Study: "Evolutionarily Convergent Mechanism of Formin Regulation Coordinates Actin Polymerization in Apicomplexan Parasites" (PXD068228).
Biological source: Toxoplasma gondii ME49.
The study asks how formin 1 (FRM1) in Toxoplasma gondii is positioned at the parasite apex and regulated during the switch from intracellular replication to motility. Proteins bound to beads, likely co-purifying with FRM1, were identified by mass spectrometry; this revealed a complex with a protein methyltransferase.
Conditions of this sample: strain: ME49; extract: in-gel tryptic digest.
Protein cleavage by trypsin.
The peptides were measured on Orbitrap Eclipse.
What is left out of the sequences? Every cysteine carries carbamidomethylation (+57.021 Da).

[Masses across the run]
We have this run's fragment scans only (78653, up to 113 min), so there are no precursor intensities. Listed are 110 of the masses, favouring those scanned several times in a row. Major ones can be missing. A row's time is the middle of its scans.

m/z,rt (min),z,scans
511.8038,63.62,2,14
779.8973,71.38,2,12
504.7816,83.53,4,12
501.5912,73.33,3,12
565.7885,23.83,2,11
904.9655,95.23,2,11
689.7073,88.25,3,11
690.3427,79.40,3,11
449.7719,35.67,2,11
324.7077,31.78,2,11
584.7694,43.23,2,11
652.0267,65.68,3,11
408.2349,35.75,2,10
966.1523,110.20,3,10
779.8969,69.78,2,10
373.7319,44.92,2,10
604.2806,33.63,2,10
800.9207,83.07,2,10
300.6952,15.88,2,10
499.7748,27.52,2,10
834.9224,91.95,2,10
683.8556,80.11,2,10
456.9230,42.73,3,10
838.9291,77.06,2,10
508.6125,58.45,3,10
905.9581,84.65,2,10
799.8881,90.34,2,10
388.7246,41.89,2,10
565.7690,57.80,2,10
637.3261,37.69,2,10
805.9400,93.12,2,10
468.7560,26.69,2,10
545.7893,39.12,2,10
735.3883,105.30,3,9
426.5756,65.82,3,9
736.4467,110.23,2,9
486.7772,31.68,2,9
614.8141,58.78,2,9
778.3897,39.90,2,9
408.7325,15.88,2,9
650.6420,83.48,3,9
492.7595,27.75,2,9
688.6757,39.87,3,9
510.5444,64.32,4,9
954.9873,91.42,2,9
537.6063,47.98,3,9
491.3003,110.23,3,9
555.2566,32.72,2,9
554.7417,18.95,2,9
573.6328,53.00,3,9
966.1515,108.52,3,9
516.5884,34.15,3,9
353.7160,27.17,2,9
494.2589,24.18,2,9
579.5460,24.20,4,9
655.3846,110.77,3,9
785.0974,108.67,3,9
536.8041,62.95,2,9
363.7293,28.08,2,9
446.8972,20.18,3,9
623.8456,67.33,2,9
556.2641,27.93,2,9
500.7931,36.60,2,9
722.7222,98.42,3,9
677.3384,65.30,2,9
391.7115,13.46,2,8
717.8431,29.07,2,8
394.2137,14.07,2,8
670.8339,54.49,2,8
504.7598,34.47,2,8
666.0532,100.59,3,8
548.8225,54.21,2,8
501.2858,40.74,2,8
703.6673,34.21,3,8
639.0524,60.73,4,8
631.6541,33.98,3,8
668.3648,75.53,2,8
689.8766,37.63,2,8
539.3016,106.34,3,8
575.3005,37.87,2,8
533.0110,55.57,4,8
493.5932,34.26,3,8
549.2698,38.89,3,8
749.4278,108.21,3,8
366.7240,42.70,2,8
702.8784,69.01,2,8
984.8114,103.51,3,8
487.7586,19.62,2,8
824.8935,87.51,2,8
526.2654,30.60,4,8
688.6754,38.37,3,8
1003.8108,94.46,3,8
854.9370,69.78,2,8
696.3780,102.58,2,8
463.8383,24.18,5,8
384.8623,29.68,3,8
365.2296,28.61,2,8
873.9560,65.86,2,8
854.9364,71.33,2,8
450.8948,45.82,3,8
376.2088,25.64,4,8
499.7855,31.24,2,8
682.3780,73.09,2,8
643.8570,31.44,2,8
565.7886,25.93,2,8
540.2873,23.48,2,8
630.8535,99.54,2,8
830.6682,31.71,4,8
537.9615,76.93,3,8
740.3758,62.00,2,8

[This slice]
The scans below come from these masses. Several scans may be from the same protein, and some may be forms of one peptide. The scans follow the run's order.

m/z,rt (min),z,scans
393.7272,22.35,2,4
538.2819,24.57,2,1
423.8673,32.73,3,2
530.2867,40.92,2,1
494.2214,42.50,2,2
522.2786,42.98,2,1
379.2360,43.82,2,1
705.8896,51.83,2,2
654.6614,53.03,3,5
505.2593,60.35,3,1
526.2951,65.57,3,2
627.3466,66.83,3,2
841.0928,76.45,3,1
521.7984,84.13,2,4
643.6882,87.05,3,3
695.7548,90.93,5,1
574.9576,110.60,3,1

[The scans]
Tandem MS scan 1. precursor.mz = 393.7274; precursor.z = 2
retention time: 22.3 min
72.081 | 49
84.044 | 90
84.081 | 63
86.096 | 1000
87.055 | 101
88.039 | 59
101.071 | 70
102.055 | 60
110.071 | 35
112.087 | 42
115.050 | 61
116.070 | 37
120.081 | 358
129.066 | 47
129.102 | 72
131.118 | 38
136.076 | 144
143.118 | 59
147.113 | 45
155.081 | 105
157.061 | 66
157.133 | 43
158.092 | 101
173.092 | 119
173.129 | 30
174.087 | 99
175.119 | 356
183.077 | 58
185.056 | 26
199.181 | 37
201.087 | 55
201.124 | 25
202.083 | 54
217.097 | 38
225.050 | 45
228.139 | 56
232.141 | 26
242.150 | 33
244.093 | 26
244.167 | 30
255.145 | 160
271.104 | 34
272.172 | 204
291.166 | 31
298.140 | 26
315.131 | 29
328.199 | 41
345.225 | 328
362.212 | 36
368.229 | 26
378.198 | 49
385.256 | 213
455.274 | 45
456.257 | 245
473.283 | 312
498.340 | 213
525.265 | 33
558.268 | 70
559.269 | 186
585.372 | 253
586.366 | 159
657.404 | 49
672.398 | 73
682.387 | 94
Suggested sequence: EALQGLR
Certainty: 0.99
Source protein: KOW motif domain-containing protein (TGME49_233000, S8GAM4)
Interpreted peaks:
- immonium E-H2O, 84.04
- immonium L/I, 86.10
- immonium Q, 101.07
- a1, 102.06
- immonium R-NH3, 112.09
- y1-NH3, 158.09
- a2, 173.09
- y1, 175.12
- b2-H2O, 183.08
- b2, 201.09
- internal LQ, 242.15
- y3-NH3, 328.20
- y3, 345.23
- y4-H2O, 455.27
- y4-NH3, 456.26
- y4, 473.28
- y5, 586.37
- y6, 657.40

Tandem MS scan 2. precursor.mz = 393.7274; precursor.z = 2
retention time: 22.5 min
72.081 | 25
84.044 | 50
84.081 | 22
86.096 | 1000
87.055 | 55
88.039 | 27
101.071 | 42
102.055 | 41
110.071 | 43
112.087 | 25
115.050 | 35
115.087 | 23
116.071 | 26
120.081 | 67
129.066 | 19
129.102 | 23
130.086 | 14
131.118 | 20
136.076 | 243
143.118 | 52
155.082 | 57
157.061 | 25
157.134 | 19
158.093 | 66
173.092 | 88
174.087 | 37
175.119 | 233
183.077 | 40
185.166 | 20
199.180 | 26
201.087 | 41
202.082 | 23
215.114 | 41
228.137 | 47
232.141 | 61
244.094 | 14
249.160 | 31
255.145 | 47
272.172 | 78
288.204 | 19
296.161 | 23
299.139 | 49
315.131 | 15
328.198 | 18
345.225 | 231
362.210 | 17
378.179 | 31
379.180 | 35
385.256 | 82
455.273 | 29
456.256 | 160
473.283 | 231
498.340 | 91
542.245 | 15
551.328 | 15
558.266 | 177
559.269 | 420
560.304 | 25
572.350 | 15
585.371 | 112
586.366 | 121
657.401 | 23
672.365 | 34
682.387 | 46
The same precursor as scan 1 and at about the same time. Recurring here: scan 1's b2, y1, y3, y4, y5 and y6.
Suggested sequence: EALQGLR
Certainty: 0.99
Source protein: KOW motif domain-containing protein (TGME49_233000, S8GAM4)
Interpreted peaks:
- immonium E-H2O, 84.04
- immonium L/I, 86.10
- immonium Q, 101.07
- a1, 102.06
- immonium R-NH3, 112.09
- y1-NH3, 158.09
- a2, 173.09
- y1, 175.12
- b2-H2O, 183.08
- b2, 201.09
- y2, 288.20
- b3-H2O, 296.16
- y3-NH3, 328.20
- y3, 345.23
- y4-H2O, 455.27
- y4-NH3, 456.26
- y4, 473.28
- y5, 586.37
- y6, 657.40

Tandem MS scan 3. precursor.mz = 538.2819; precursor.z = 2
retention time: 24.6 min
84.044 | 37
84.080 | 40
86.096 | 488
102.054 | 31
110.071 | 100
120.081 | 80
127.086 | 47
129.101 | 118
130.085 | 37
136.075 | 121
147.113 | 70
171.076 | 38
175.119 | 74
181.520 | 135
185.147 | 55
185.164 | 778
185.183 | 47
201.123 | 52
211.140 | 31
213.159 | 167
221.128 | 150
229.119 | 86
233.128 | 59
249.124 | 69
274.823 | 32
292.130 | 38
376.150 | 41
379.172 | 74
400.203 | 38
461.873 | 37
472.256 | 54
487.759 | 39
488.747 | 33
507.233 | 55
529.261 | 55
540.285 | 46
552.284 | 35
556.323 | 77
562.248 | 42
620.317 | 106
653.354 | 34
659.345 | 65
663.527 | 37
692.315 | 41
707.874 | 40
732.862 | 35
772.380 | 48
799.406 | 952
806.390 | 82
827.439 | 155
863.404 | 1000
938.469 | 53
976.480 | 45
Suggested sequence: VIGGELQGM[+15.9949]R
Certainty: 0.99
Source protein: KOW motif domain-containing protein (TGME49_233000, S8GAM4)
Interpreted peaks:
- immonium E-H2O, 84.04
- immonium L/I, 86.10
- immonium E, 102.05
- y1, 175.12
- a2, 185.16
- b2, 213.16
- y3, 379.17
- y9++, 488.75
- y4, 507.23
- y5-CH4SO, 556.32
- y5, 620.32
- y8-CH4SO, 799.41
- y7, 806.39
- y8, 863.40
- y9, 976.48

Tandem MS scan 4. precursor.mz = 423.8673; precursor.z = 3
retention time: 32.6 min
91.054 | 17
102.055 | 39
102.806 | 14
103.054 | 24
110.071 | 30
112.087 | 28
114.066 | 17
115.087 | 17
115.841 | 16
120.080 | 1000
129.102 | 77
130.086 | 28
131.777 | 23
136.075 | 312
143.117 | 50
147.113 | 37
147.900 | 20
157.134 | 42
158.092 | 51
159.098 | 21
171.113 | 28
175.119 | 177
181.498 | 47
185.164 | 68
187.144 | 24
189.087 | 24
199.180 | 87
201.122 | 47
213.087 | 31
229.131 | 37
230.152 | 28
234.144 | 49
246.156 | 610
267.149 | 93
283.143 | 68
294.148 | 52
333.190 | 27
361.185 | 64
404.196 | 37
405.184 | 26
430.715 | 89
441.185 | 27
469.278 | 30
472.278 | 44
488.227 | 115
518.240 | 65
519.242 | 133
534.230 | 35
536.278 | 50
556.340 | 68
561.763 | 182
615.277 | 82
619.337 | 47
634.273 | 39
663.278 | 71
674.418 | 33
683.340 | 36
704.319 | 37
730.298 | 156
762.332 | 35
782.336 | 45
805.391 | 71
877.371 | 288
Suggested sequence: FFDRDEVDAR
Certainty: 0.99
Source protein: KOW motif domain-containing protein (TGME49_233000, S8GAM4)
Interpreted peaks:
- immonium E, 102.06
- immonium R-NH3, 112.09
- immonium F, 120.08
- y1-NH3, 158.09
- y1, 175.12
- y2-NH3, 229.13
- y2, 246.16
- a2, 267.15
- y3, 361.19
- y7++, 430.72
- y8++, 488.23
- internal FDRD, 534.23
- y9++, 561.76
- y6, 704.32

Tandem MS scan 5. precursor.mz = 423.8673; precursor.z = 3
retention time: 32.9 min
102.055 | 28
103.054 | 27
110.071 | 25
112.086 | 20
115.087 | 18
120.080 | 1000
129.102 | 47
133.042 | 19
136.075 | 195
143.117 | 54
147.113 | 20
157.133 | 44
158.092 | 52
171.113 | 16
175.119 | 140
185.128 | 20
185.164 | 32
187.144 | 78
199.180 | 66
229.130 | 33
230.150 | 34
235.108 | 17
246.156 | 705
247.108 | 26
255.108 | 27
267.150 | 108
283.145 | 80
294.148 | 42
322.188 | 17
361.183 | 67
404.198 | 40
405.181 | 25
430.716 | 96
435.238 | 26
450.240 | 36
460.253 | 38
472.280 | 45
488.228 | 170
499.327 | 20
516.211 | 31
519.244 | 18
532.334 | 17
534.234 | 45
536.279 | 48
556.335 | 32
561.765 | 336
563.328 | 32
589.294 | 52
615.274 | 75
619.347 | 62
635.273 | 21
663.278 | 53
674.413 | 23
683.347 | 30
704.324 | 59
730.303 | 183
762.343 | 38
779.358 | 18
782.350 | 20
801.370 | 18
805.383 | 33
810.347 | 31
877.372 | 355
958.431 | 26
Same precursor as scan 4 and at about the same time. Recurring here: scan 4's y1, y2, y3, y6, y7++, y8++ and y9++.
Suggested sequence: FFDRDEVDAR
Certainty: 0.99
Source protein: KOW motif domain-containing protein (TGME49_233000, S8GAM4)
Interpreted peaks:
- immonium E, 102.06
- immonium R-NH3, 112.09
- immonium F, 120.08
- y1-NH3, 158.09
- y1, 175.12
- y2-NH3, 229.13
- y2, 246.16
- a2, 267.15
- y3, 361.18
- y7++, 430.72
- y4, 460.25
- y8++, 488.23
- internal FDRD, 534.23
- y9++, 561.77
- y5, 589.29
- y6, 704.32
- a6, 782.35
- b6, 810.35
- y8-NH3, 958.43

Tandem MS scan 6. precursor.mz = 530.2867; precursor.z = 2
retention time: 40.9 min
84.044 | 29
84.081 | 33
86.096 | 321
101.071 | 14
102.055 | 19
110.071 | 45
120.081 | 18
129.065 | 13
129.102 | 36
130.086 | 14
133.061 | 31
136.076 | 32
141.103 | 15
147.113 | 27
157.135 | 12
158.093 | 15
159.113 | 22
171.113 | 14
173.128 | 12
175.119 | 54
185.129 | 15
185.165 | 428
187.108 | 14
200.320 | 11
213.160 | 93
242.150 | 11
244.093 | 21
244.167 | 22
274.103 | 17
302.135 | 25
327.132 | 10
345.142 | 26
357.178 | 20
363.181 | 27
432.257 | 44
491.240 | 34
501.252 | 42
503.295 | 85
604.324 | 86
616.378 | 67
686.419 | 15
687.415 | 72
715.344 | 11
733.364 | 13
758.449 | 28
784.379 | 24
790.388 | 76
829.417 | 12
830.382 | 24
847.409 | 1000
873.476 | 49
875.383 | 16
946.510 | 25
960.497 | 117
Against scan 3, the neutral mass is about 15.99 Da lighter. Recurring here: scan 3's b2 and y1. Moved by the same mass: that scan's y3 to 363.18, y4 to 491.24, y5 to 604.32, y7 to 790.39, y8 to 847.41.
Suggested sequence: VIGGELQGMR
Certainty: 0.99
Source protein: KOW motif domain-containing protein (TGME49_233000, S8GAM4)
Interpreted peaks:
- immonium E-H2O, 84.04
- immonium L/I, 86.10
- immonium Q, 101.07
- immonium E, 102.06
- y1-NH3, 158.09
- internal IG, 171.11
- y1, 175.12
- a2, 185.17
- b2, 213.16
- internal LQ, 242.15
- internal GGE, 244.09
- internal IGGE, 357.18
- y3, 363.18
- y4, 491.24
- y5, 604.32
- y6, 733.36
- y7, 790.39
- y8-NH3, 830.38
- y8, 847.41
- y9, 960.50
Probable co-eluting peptide: VSDAALAGSLR, 2+, precursor 530.29. Ions: b2 187.11, b3 302.14, y4 432.26, y5 503.30, y6 616.38, y7 687.42, y8 758.45, y9 873.48

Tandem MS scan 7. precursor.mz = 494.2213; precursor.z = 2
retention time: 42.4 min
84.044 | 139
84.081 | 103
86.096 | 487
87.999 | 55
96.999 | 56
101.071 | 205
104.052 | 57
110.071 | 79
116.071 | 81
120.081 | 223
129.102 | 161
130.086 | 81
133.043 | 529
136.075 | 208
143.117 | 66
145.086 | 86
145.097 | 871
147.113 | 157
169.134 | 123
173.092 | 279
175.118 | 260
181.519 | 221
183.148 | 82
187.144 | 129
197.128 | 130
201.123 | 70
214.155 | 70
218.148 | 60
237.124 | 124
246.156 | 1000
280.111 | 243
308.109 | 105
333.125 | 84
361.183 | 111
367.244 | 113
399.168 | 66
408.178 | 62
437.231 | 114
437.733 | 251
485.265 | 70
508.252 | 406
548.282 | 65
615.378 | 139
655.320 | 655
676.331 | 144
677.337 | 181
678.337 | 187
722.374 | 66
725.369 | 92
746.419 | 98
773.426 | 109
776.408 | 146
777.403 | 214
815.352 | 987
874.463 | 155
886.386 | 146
Suggested sequence: TACFFDAR
Certainty: 0.99
Source protein: KOW motif domain-containing protein (TGME49_233000, S8GAM4)
Interpreted peaks:
- immonium F, 120.08
- immonium C(cam), 133.04
- a2, 145.10
- b2, 173.09
- y1, 175.12
- y2, 246.16
- internal CF-CO, 280.11
- internal CF, 308.11
- b3, 333.13
- y3, 361.18
- y6++, 408.18
- y4, 508.25
- y5, 655.32
- y6, 815.35
- y7, 886.39

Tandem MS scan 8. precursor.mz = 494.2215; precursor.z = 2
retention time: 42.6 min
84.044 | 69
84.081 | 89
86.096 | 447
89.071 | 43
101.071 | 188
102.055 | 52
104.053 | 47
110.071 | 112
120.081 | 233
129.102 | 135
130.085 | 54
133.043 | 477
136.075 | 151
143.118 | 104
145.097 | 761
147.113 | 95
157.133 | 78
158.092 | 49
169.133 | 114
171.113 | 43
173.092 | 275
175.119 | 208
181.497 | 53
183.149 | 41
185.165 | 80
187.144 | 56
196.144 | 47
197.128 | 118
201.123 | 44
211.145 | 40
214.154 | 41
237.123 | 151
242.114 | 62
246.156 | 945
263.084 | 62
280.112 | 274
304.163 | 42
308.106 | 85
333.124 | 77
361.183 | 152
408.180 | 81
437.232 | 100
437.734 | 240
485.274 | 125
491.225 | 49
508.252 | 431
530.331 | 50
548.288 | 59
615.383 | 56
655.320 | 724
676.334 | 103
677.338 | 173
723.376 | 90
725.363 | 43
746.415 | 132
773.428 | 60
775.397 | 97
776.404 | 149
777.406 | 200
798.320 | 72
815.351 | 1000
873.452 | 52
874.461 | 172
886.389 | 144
The same precursor as scan 7 and at about the same time. Shared peaks include that scan's y1, y2, y3, y4, y5, y6, y6++ and y7.
Suggested sequence: TACFFDAR
Certainty: 0.99
Source protein: KOW motif domain-containing protein (TGME49_233000, S8GAM4)
Interpreted peaks:
- immonium F, 120.08
- immonium C(cam), 133.04
- a2, 145.10
- y1-NH3, 158.09
- b2, 173.09
- y1, 175.12
- y2, 246.16
- internal CF-CO, 280.11
- internal CF, 308.11
- b3, 333.12
- y3, 361.18
- y6++, 408.18
- y4-NH3, 491.23
- y4, 508.25
- y5, 655.32
- y6-NH3, 798.32
- y6, 815.35
- y7, 886.39

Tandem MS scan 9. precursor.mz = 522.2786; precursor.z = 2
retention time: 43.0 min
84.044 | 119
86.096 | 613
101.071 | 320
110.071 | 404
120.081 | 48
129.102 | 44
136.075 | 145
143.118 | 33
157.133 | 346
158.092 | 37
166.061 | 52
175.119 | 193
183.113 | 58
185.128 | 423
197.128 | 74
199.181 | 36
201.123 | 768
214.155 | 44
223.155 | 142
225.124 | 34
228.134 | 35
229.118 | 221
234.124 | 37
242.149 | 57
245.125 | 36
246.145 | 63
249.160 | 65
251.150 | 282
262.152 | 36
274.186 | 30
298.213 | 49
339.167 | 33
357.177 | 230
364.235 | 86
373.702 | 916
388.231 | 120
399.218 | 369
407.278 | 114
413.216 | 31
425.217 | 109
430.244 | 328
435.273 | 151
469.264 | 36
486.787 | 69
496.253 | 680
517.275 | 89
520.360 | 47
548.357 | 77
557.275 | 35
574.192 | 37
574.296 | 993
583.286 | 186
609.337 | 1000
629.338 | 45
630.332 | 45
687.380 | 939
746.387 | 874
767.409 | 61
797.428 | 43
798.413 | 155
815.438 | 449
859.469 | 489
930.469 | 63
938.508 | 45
Suggested sequence: DLQLGENVR
Certainty: 0.99
Source protein: KOW motif domain-containing protein (TGME49_233000, S8GAM4)
Interpreted peaks:
- immonium E-H2O, 84.04
- immonium L/I, 86.10
- immonium Q, 101.07
- y1-NH3, 158.09
- y1, 175.12
- a2, 201.12
- b2, 229.12
- y2, 274.19
- b3-H2O, 339.17
- b3, 357.18
- y3, 388.23
- y7-H2O++, 399.22
- y4, 517.28
- y5, 574.30
- y6, 687.38
- y7-H2O, 797.43
- y7-NH3, 798.41
- y7, 815.44
Probable co-eluting peptide: ALLHLAYSR, 2+, precursor 522.30. Ions: b2 185.13, y2 262.15, b3 298.21, y3 425.22, b4 435.27, y4 496.25, b5 548.36, y5 609.34

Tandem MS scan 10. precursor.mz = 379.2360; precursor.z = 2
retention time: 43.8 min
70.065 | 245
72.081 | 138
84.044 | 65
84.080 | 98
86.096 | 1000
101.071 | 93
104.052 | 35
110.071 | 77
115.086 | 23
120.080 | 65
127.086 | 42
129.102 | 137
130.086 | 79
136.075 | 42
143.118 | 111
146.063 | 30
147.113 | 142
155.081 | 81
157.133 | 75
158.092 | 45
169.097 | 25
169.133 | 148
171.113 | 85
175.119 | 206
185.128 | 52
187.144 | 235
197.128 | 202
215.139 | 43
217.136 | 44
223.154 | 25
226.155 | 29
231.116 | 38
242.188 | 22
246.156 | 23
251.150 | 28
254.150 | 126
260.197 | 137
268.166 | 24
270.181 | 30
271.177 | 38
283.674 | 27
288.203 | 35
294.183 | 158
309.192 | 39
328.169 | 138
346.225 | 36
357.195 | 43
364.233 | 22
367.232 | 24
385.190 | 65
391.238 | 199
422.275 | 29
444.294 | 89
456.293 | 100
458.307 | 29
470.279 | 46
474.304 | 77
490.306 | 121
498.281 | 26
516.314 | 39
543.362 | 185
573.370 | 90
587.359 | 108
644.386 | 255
Suggested sequence: LGPVMLK
Certainty: 0.99
Source protein: KOW motif domain-containing protein (TGME49_233000, S8GAM4)
Interpreted peaks:
- immonium P, 70.07
- immonium V, 72.08
- immonium K-NH3, 84.08
- immonium L/I, 86.10
- immonium M, 104.05
- internal GP-CO, 127.09
- y1-H2O, 129.10
- y1-NH3, 130.09
- a2, 143.12
- y1, 147.11
- internal GP, 155.08
- internal PV-CO, 169.13
- b2, 171.11
- internal PV, 197.13
- internal VM, 231.12
- y2-H2O, 242.19
- internal GPV, 254.15
- y2, 260.20
- b3, 268.17
- y5++, 294.18
- internal PVM, 328.17
- b4, 367.23
- internal GPVM, 385.19
- y3, 391.24
- y4, 490.31
- y5, 587.36
- y6, 644.39

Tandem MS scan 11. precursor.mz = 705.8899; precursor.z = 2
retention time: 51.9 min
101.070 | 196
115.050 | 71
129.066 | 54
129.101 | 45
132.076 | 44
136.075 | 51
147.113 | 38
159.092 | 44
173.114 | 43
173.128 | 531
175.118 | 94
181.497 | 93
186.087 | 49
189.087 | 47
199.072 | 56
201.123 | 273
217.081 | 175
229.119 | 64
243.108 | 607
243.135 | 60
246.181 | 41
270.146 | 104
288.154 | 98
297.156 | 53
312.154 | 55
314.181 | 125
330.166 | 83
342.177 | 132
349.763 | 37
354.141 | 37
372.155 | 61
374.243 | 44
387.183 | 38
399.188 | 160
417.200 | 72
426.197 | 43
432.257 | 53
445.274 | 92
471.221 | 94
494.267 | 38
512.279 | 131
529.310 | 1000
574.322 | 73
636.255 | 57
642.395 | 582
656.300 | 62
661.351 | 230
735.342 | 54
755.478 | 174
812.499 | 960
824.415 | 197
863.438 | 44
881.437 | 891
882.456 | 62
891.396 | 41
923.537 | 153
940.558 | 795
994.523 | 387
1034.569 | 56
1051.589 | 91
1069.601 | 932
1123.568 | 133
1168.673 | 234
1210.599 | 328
Suggested sequence: GGQVEQGILPGTVR
Certainty: 0.99
Source protein: KOW motif domain-containing protein (TGME49_233000, S8GAM4)
Interpreted peaks:
- immonium Q, 101.07
- b2, 115.05
- internal TV-CO, 173.13
- y1, 175.12
- internal GQ, 186.09
- internal TV, 201.12
- internal VE, 229.12
- b3, 243.11
- a4, 314.18
- b4, 342.18
- y4, 432.26
- b5, 471.22
- y5-NH3, 512.28
- y5, 529.31
- y6, 642.40
- b7, 656.30
- y7, 755.48
- y8, 812.50
- y9-NH3, 923.54
- y9, 940.56
- y10-H2O, 1051.59
- y10, 1069.60
- y11, 1168.67

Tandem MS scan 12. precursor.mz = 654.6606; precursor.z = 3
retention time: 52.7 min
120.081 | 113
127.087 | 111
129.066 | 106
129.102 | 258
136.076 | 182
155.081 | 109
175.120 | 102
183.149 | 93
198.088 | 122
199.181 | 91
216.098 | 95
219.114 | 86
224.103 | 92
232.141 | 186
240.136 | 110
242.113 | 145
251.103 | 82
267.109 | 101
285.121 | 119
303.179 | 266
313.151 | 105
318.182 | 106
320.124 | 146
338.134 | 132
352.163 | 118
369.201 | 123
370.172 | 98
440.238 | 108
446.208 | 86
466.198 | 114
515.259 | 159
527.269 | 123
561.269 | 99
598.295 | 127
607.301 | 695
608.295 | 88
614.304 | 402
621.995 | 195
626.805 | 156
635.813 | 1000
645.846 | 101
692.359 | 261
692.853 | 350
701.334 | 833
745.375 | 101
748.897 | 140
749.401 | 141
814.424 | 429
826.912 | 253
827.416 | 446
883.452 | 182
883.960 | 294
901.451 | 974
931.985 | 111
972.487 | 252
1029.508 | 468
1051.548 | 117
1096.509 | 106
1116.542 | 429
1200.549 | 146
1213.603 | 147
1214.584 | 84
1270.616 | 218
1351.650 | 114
Suggested sequence: GASSYLLGPSGASLSSSAHGR
Certainty: 0.99
Source protein: KOW motif domain-containing protein (TGME49_233000, S8GAM4)
Interpreted peaks:
- internal GP-CO, 127.09
- b2, 129.07
- immonium Y, 136.08
- internal GP, 155.08
- y1, 175.12
- b3-H2O, 198.09
- b3, 216.10
- internal GPS-H2O, 224.10
- y2, 232.14
- internal GPS, 242.11
- internal SY, 251.10
- b4-H2O, 285.12
- internal PSGA, 313.15
- internal SSY-H2O, 320.12
- internal SSY, 338.13
- y3, 369.20
- y4, 440.24
- b5, 466.20
- y11++, 515.26
- y5, 527.27
- b6-H2O, 561.27
- y13-H2O++, 598.30
- y13++, 607.30
- y6, 614.30
- y14-H2O++, 626.81
- y14++, 635.81
- b7, 692.36
- y7, 701.33
- y16++, 748.90
- y16++ 13C, 749.40
- y8, 814.42
- y9, 901.45
- y10, 972.49
- y11, 1029.51
- y12, 1116.54
- y13, 1213.60
- y14, 1270.62

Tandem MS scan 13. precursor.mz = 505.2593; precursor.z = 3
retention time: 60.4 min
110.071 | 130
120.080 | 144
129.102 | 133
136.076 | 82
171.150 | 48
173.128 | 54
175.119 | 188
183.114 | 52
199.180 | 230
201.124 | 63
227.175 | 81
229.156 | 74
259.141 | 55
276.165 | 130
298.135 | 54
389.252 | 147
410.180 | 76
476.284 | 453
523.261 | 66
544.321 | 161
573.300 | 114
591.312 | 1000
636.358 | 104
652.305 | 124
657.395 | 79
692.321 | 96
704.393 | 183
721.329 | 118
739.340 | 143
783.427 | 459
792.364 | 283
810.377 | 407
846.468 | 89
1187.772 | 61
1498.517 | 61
Suggested sequence: GGASHLESAIDSLTR
Certainty: 0.99
Source protein: KOW motif domain-containing protein (TGME49_233000, S8GAM4)
Interpreted peaks:
- immonium H, 110.07
- internal SL-CO, 173.13
- y1, 175.12
- internal SL-H2O, 183.11
- internal SL, 201.12
- y2-NH3, 259.14
- y2, 276.17
- y3, 389.25
- b5, 410.18
- y4, 476.28
- b6, 523.26
- y5-H2O, 573.30
- y5, 591.31
- b7, 652.31
- y6, 704.39
- b8-H2O, 721.33
- b8, 739.34
- b9-H2O, 792.36
- b9, 810.38

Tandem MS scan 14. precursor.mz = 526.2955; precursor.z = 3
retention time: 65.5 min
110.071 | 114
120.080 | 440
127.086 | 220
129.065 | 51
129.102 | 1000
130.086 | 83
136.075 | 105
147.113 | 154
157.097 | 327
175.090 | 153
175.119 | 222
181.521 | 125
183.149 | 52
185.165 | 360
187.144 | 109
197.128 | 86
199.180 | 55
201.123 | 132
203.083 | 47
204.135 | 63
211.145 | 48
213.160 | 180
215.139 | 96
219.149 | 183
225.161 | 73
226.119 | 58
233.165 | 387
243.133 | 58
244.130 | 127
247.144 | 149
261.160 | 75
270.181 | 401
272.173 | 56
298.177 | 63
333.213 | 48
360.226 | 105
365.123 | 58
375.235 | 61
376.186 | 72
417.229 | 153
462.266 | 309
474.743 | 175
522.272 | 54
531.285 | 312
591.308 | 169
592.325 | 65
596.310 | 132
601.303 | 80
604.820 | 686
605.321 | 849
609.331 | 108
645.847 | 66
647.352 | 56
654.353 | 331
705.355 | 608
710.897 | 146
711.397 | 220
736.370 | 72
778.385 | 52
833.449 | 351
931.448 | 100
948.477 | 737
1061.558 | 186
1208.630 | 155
Suggested sequence: GVLVFIDKNESSIR
Certainty: 0.99
Source protein: KOW motif domain-containing protein (TGME49_233000, S8GAM4)
Interpreted peaks:
- immonium F, 120.08
- a2, 129.10
- b2, 157.10
- y1, 175.12
- internal VL-CO, 185.17
- internal SI, 201.12
- internal VL, 213.16
- internal VF-CO, 219.15
- internal FI-CO, 233.17
- internal DK, 244.13
- internal VF, 247.14
- internal FI, 261.16
- b3, 270.18
- internal LVF, 360.23
- y3, 375.24
- internal FID, 376.19
- y7++, 417.23
- y4, 462.27
- y8++, 474.74
- y9-H2O++, 522.27
- y9++, 531.29
- y5, 591.31
- y10-NH3++, 596.31
- y10++, 604.82
- y10++ 13C, 605.32
- y11-NH3++, 645.85
- y11++, 654.35
- y6, 705.36
- y12++, 710.90
- y12++ 13C, 711.40
- y7, 833.45
- y8-NH3, 931.45
- y8, 948.48
- y9, 1061.56
- y10, 1208.63

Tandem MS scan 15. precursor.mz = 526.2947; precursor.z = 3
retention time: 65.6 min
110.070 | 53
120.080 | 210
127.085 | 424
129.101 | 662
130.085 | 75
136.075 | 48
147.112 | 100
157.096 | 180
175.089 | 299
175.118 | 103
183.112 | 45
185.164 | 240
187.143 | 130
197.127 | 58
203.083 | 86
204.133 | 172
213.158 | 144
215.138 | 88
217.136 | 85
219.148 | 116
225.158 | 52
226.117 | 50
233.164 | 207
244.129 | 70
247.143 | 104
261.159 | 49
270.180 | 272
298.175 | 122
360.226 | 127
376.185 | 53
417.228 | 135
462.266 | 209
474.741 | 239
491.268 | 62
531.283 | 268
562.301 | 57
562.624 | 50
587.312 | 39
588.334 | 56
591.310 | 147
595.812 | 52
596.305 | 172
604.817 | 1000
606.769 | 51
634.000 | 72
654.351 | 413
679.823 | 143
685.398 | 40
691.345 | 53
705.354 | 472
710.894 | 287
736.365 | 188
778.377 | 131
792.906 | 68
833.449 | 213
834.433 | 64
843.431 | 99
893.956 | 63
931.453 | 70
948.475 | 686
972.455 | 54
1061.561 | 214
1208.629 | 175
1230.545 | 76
Same precursor as scan 14 and at about the same time. The peaks in common include scan 14's y8, y8++, y9, y9++, y10, y10++, y11++ and y12++.
Suggested sequence: GVLVFIDKNESSIR
Certainty: 0.99
Source protein: KOW motif domain-containing protein (TGME49_233000, S8GAM4)
Interpreted peaks:
- immonium F, 120.08
- a2, 129.10
- b2, 157.10
- y1, 175.12
- internal VL-CO, 185.16
- internal VL, 213.16
- internal VF-CO, 219.15
- internal FI-CO, 233.16
- internal DK, 244.13
- internal VF, 247.14
- internal FI, 261.16
- b3, 270.18
- internal FID, 376.19
- y7++, 417.23
- y4, 462.27
- y8++, 474.74
- y9++, 531.28
- y5, 591.31
- y10-H2O++, 595.81
- y10-NH3++, 596.31
- y10++, 604.82
- y11++, 654.35
- y6, 705.35
- y12++, 710.89
- y7, 833.45
- y8-NH3, 931.45
- y8, 948.48
- y9, 1061.56
- y10, 1208.63
Probable co-eluting peptide: AMLTTLLKEEGHSEAMGVGK, 4+, precursor 526.27. Ions: y1 147.11, b2 203.08, y2 204.13, y4 360.23, y5 491.27, y6 562.30, y7 691.35, y8 778.38, y10 972.46, y12 1230.55

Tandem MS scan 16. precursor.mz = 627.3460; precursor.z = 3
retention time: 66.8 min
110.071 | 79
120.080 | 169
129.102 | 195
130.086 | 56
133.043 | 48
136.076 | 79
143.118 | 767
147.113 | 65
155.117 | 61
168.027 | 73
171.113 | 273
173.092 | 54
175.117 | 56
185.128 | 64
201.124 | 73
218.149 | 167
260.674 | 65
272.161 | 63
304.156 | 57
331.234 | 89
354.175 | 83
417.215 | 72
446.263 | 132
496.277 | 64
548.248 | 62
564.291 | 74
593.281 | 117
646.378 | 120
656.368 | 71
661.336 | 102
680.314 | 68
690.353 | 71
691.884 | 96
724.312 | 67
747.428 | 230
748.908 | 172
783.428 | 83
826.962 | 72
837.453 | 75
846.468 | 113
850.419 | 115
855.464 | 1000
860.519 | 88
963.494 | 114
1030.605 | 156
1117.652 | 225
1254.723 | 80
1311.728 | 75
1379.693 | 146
Suggested sequence: AVGGVNAGHSGLITSIDLAK
Certainty: 0.99
Source protein: KOW motif domain-containing protein (TGME49_233000, S8GAM4)
Interpreted peaks:
- immonium H, 110.07
- y1-H2O, 129.10
- y1-NH3, 130.09
- a2, 143.12
- y1, 147.11
- b2, 171.11
- internal LA, 185.13
- y2-NH3, 201.12
- y2, 218.15
- y3, 331.23
- y4, 446.26
- y6, 646.38
- y13++, 656.37
- b15++, 661.34
- y14++, 691.88
- y7, 747.43
- y15++, 748.91
- y17++, 826.96
- y18-H2O++, 846.47
- b10, 850.42
- y18++, 855.46
- y8, 860.52
- y10, 1030.61
- y11, 1117.65
- y12, 1254.72
- y13, 1311.73

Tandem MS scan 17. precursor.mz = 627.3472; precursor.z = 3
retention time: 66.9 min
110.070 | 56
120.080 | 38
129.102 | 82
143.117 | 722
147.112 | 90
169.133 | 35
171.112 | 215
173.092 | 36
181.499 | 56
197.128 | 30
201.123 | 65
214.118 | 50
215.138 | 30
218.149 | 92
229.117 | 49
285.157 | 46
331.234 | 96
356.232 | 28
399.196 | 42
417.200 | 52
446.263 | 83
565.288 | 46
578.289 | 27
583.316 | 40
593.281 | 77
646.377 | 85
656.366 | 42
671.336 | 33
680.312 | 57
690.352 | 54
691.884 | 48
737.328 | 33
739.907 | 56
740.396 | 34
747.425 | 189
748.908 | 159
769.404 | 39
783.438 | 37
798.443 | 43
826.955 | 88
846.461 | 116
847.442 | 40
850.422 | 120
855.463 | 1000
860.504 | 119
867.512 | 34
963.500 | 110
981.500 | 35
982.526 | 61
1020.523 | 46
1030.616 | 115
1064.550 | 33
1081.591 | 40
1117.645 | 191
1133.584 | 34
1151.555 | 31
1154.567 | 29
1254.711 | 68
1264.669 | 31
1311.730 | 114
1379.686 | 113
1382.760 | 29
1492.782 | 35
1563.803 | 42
The same precursor as scan 16 and at about the same time. Shared peaks include scan 16's y11, y12, y13, y13++, y14++, y15++, y17++ and y18++.
Suggested sequence: AVGGVNAGHSGLITSIDLAK
Certainty: 0.99
Source protein: KOW motif domain-containing protein (TGME49_233000, S8GAM4)
Interpreted peaks:
- immonium H, 110.07
- y1-H2O, 129.10
- a2, 143.12
- y1, 147.11
- b2, 171.11
- internal IT-H2O, 197.13
- y2-NH3, 201.12
- internal VN, 214.12
- internal IT, 215.14
- y2, 218.15
- internal ID, 229.12
- b4, 285.16
- y3, 331.23
- b10-NH3++, 417.20
- y4, 446.26
- y6, 646.38
- y13++, 656.37
- y14++, 691.88
- y15-H2O++, 739.91
- y15-NH3++, 740.40
- y7, 747.43
- y15++, 748.91
- y16++, 798.44
- y17++, 826.96
- y18-H2O++, 846.46
- b10, 850.42
- y18++, 855.46
- y8, 860.50
- b12, 1020.52
- y10, 1030.62
- y11, 1117.65
- y12, 1254.71
- y13, 1311.73
- y14, 1382.76

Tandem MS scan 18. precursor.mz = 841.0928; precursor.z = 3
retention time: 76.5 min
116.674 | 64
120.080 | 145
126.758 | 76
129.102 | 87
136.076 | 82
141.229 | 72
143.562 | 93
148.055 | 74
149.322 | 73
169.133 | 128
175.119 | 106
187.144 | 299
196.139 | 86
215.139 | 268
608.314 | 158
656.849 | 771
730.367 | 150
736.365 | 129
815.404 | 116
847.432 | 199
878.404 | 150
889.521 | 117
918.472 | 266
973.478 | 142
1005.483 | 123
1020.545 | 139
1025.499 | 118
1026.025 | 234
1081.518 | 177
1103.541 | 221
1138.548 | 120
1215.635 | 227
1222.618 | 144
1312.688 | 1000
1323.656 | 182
Suggested sequence: TLTPVSSSAAFM[+15.9949]PPSLASGDLKGDR
Certainty: 0.90
Source protein: KOW motif domain-containing protein (TGME49_233000, S8GAM4)
Interpreted peaks:
- immonium F, 120.08
- y1, 175.12
- a2, 187.14
- b2, 215.14
- y12++, 608.31
- y13++, 656.85
- y14++, 730.37
- y8, 847.43
- y9, 918.47
- y20++, 1005.48
- y22++, 1103.54
- y12, 1215.64
- y13, 1312.69

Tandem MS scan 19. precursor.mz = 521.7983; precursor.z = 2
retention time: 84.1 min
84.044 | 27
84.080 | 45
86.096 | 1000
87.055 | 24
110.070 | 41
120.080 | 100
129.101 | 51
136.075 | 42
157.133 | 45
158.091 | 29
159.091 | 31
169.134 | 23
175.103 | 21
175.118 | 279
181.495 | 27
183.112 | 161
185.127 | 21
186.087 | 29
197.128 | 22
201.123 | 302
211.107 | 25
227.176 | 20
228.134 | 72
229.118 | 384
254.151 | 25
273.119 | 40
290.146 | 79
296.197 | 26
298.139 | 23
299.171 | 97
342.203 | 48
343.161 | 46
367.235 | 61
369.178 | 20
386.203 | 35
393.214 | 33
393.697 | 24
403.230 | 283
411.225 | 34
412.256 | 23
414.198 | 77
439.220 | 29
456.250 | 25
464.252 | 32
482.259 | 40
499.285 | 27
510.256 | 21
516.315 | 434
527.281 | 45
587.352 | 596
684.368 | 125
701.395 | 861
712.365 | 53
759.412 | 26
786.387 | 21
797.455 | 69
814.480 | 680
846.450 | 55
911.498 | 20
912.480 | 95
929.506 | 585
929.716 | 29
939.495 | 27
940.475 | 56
Suggested sequence: LDLNALLDR
Certainty: 0.99
Source protein: KOW motif domain-containing protein (TGME49_233000, S8GAM4)
Interpreted peaks:
- immonium L/I, 86.10
- immonium N, 87.06
- internal AL-CO, 157.13
- y1-NH3, 158.09
- y1, 175.12
- internal AL, 185.13
- internal NA, 186.09
- a2, 201.12
- b2-H2O, 211.11
- internal LL, 227.18
- internal LN, 228.13
- b2, 229.12
- y2-NH3, 273.12
- y2, 290.15
- internal LNA, 299.17
- b3, 342.20
- internal DLN, 343.16
- y3-NH3, 386.20
- y3, 403.23
- internal LNAL, 412.26
- internal DLNA, 414.20
- b4-NH3, 439.22
- b4, 456.25
- y4-NH3, 499.29
- b5-NH3, 510.26
- y4, 516.32
- b5, 527.28
- y5, 587.35
- y6-NH3, 684.37
- y6, 701.40
- y7-NH3, 797.46
- y7, 814.48
- y8-H2O, 911.50
- y8-NH3, 912.48
- y8, 929.51

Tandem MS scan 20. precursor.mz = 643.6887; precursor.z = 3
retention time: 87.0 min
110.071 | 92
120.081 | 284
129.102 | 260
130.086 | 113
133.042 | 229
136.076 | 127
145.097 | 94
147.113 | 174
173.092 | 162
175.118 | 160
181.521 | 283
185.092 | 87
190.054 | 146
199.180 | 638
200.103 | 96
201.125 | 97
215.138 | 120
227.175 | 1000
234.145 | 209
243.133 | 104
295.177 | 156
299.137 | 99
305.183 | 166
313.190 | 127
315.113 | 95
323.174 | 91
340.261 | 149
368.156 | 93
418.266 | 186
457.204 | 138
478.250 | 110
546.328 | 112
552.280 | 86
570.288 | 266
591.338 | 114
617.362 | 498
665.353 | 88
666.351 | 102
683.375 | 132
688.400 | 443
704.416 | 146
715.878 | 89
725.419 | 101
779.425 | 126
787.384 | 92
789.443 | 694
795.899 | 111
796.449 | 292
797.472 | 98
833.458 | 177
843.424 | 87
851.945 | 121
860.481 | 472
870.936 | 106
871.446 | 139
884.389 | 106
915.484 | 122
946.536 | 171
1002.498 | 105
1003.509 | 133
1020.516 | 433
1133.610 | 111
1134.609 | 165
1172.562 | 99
Suggested sequence: ILLPSNSALCATAAQLASK
Certainty: 0.99
Source protein: KOW motif domain-containing protein (TGME49_233000, S8GAM4)
Interpreted peaks:
- y1-H2O, 129.10
- y1-NH3, 130.09
- immonium C(cam), 133.04
- internal AT-CO, 145.10
- y1, 147.11
- internal AT, 173.09
- internal PS, 185.09
- a2, 199.18
- internal AQ, 200.10
- y4-NH3++, 201.13
- b2, 227.18
- y2, 234.15
- internal PSN, 299.14
- y3, 305.18
- internal AQL, 313.19
- b3, 340.26
- y4, 418.27
- internal PSNSA, 457.20
- y5, 546.33
- internal PSNSAL, 570.29
- y6, 617.36
- y7, 688.40
- b7, 725.42
- b8-NH3, 779.43
- y8, 789.44
- b8, 796.45
- y17-NH3++, 843.42
- y17++, 851.95
- y9, 860.48
- y10-H2O, 1002.50
- y10, 1020.52
- y11, 1133.61

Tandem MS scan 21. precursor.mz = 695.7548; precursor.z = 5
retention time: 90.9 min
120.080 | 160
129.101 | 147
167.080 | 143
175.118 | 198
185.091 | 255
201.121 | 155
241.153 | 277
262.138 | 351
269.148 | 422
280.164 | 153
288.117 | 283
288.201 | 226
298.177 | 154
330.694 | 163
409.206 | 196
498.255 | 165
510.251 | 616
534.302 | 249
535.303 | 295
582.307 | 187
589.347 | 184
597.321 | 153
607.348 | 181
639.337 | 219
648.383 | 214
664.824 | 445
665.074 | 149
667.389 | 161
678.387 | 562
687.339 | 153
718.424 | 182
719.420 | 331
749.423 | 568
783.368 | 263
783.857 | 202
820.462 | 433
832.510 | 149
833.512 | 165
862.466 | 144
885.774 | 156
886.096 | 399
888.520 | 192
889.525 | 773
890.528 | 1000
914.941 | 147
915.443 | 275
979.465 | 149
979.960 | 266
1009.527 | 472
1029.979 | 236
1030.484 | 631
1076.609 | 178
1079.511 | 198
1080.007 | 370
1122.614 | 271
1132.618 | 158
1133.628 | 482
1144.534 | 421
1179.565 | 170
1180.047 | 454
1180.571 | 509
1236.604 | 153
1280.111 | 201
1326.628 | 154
Suggested sequence: HLLVGSAAAPSLAEVTEFVQQGKDEDDLHEIR
Certainty: 0.90
Source protein: KOW motif domain-containing protein (TGME49_233000, S8GAM4)
Interpreted peaks:
- immonium F, 120.08
- y1, 175.12
- y4-NH3++, 269.15
- internal PSL-H2O, 280.16
- y2, 288.20
- internal PSL, 298.18
- b7-H2O++, 330.69
- internal PSLAE, 498.26
- b6-H2O, 589.35
- internal PSLAEV, 597.32
- b6, 607.35
- y5, 667.39
- b7, 678.39
- b8, 749.42
- y13-NH3++, 783.37
- b9, 820.46
- y23+++, 885.77
- y15++, 914.94
- y15++ 13C, 915.44
- y16++, 979.47
- y16++ 13C, 979.96
- y17++, 1029.98
- y18++, 1079.51
- y18++ 13C, 1080.01
- y20++, 1179.57
- y11, 1326.63

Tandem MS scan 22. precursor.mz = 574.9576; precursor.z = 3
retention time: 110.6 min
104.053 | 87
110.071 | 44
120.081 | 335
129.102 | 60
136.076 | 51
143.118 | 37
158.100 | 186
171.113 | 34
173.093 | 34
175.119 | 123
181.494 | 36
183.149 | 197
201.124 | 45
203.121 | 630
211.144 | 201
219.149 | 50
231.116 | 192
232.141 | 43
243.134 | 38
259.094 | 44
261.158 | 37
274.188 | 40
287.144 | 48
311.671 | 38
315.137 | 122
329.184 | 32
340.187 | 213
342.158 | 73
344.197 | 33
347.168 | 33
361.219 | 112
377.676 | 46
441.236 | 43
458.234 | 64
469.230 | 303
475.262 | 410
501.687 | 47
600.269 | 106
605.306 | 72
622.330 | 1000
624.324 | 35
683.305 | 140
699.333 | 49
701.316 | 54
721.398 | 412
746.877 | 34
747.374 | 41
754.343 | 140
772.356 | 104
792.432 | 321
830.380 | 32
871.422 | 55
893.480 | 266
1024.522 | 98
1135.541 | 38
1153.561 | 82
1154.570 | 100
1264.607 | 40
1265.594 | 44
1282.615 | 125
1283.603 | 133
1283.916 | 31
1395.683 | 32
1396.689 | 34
Suggested sequence: MVPLEEMTAVFNSVR
Certainty: 0.99
Source protein: KOW motif domain-containing protein (TGME49_233000, S8GAM4)
Interpreted peaks:
- immonium M, 104.05
- immonium F, 120.08
- internal AV-CO, 143.12
- internal AV, 171.11
- internal TA, 173.09
- y1, 175.12
- internal PL-CO, 183.15
- a2, 203.12
- internal PL, 211.14
- b2, 231.12
- internal LE, 243.13
- internal EE, 259.09
- y2, 274.19
- y5++, 311.67
- internal PLE, 340.19
- y3-NH3, 344.20
- y3, 361.22
- y4-NH3, 458.23
- internal PLEE, 469.23
- y4, 475.26
- internal PLEEM, 600.27
- y5-NH3, 605.31
- y5, 622.33
- b6, 699.33
- internal PLEEMT, 701.32
- y6, 721.40
- y13++, 746.88
- y13++ 13C, 747.37
- y7, 792.43
- b7, 830.38
- y8, 893.48
- y9, 1024.52
- y10-H2O, 1135.54
- y10, 1153.56
- y10 13C, 1154.57
- y11-H2O, 1264.61
- y11-NH3, 1265.59
- y11, 1282.62
- y12, 1395.68
- y12 13C, 1396.69

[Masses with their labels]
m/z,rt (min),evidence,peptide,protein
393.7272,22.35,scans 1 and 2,EALQGLR,KOW motif domain-containing protein (S8GAM4)
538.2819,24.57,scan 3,VIGGELQGM[+15.9949]R,KOW motif domain-containing protein (S8GAM4)
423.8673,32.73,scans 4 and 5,FFDRDEVDAR,KOW motif domain-containing protein (S8GAM4)
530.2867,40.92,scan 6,VIGGELQGMR,KOW motif domain-containing protein (S8GAM4)
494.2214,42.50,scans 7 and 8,TACFFDAR,KOW motif domain-containing protein (S8GAM4)
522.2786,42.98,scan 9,DLQLGENVR,KOW motif domain-containing protein (S8GAM4)
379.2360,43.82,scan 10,LGPVMLK,KOW motif domain-containing protein (S8GAM4)
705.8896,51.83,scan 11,GGQVEQGILPGTVR,KOW motif domain-containing protein (S8GAM4)
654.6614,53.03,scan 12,GASSYLLGPSGASLSSSAHGR,KOW motif domain-containing protein (S8GAM4)
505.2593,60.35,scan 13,GGASHLESAIDSLTR,KOW motif domain-containing protein (S8GAM4)
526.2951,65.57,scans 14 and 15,GVLVFIDKNESSIR,KOW motif domain-containing protein (S8GAM4)
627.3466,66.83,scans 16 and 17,AVGGVNAGHSGLITSIDLAK,KOW motif domain-containing protein (S8GAM4)
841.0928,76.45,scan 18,TLTPVSSSAAFM[+15.9949]PPSLASGDLKGDR,KOW motif domain-containing protein (S8GAM4)
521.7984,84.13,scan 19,LDLNALLDR,KOW motif domain-containing protein (S8GAM4)
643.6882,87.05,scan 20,ILLPSNSALCATAAQLASK,KOW motif domain-containing protein (S8GAM4)
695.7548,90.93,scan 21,HLLVGSAAAPSLAEVTEFVQQGKDEDDLHEIR,KOW motif domain-containing protein (S8GAM4)
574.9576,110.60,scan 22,MVPLEEMTAVFNSVR,KOW motif domain-containing protein (S8GAM4)

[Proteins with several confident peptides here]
- Scans 1, 2, 3, 4, 5, 6, 7, 8, 9, 10, 11, 12, 13, 14, 15, 16, 17, 18, 19, 20, 21 and 22: 16 peptides of KOW motif domain-containing protein (TGME49_233000, S8GAM4). These scans cover residues 180-194, 293-299, 309-323, 368-376, 403-426, 446-477, 499-508, 536-542, 549-577, 631-663 and 938-991 of its 1169 residues.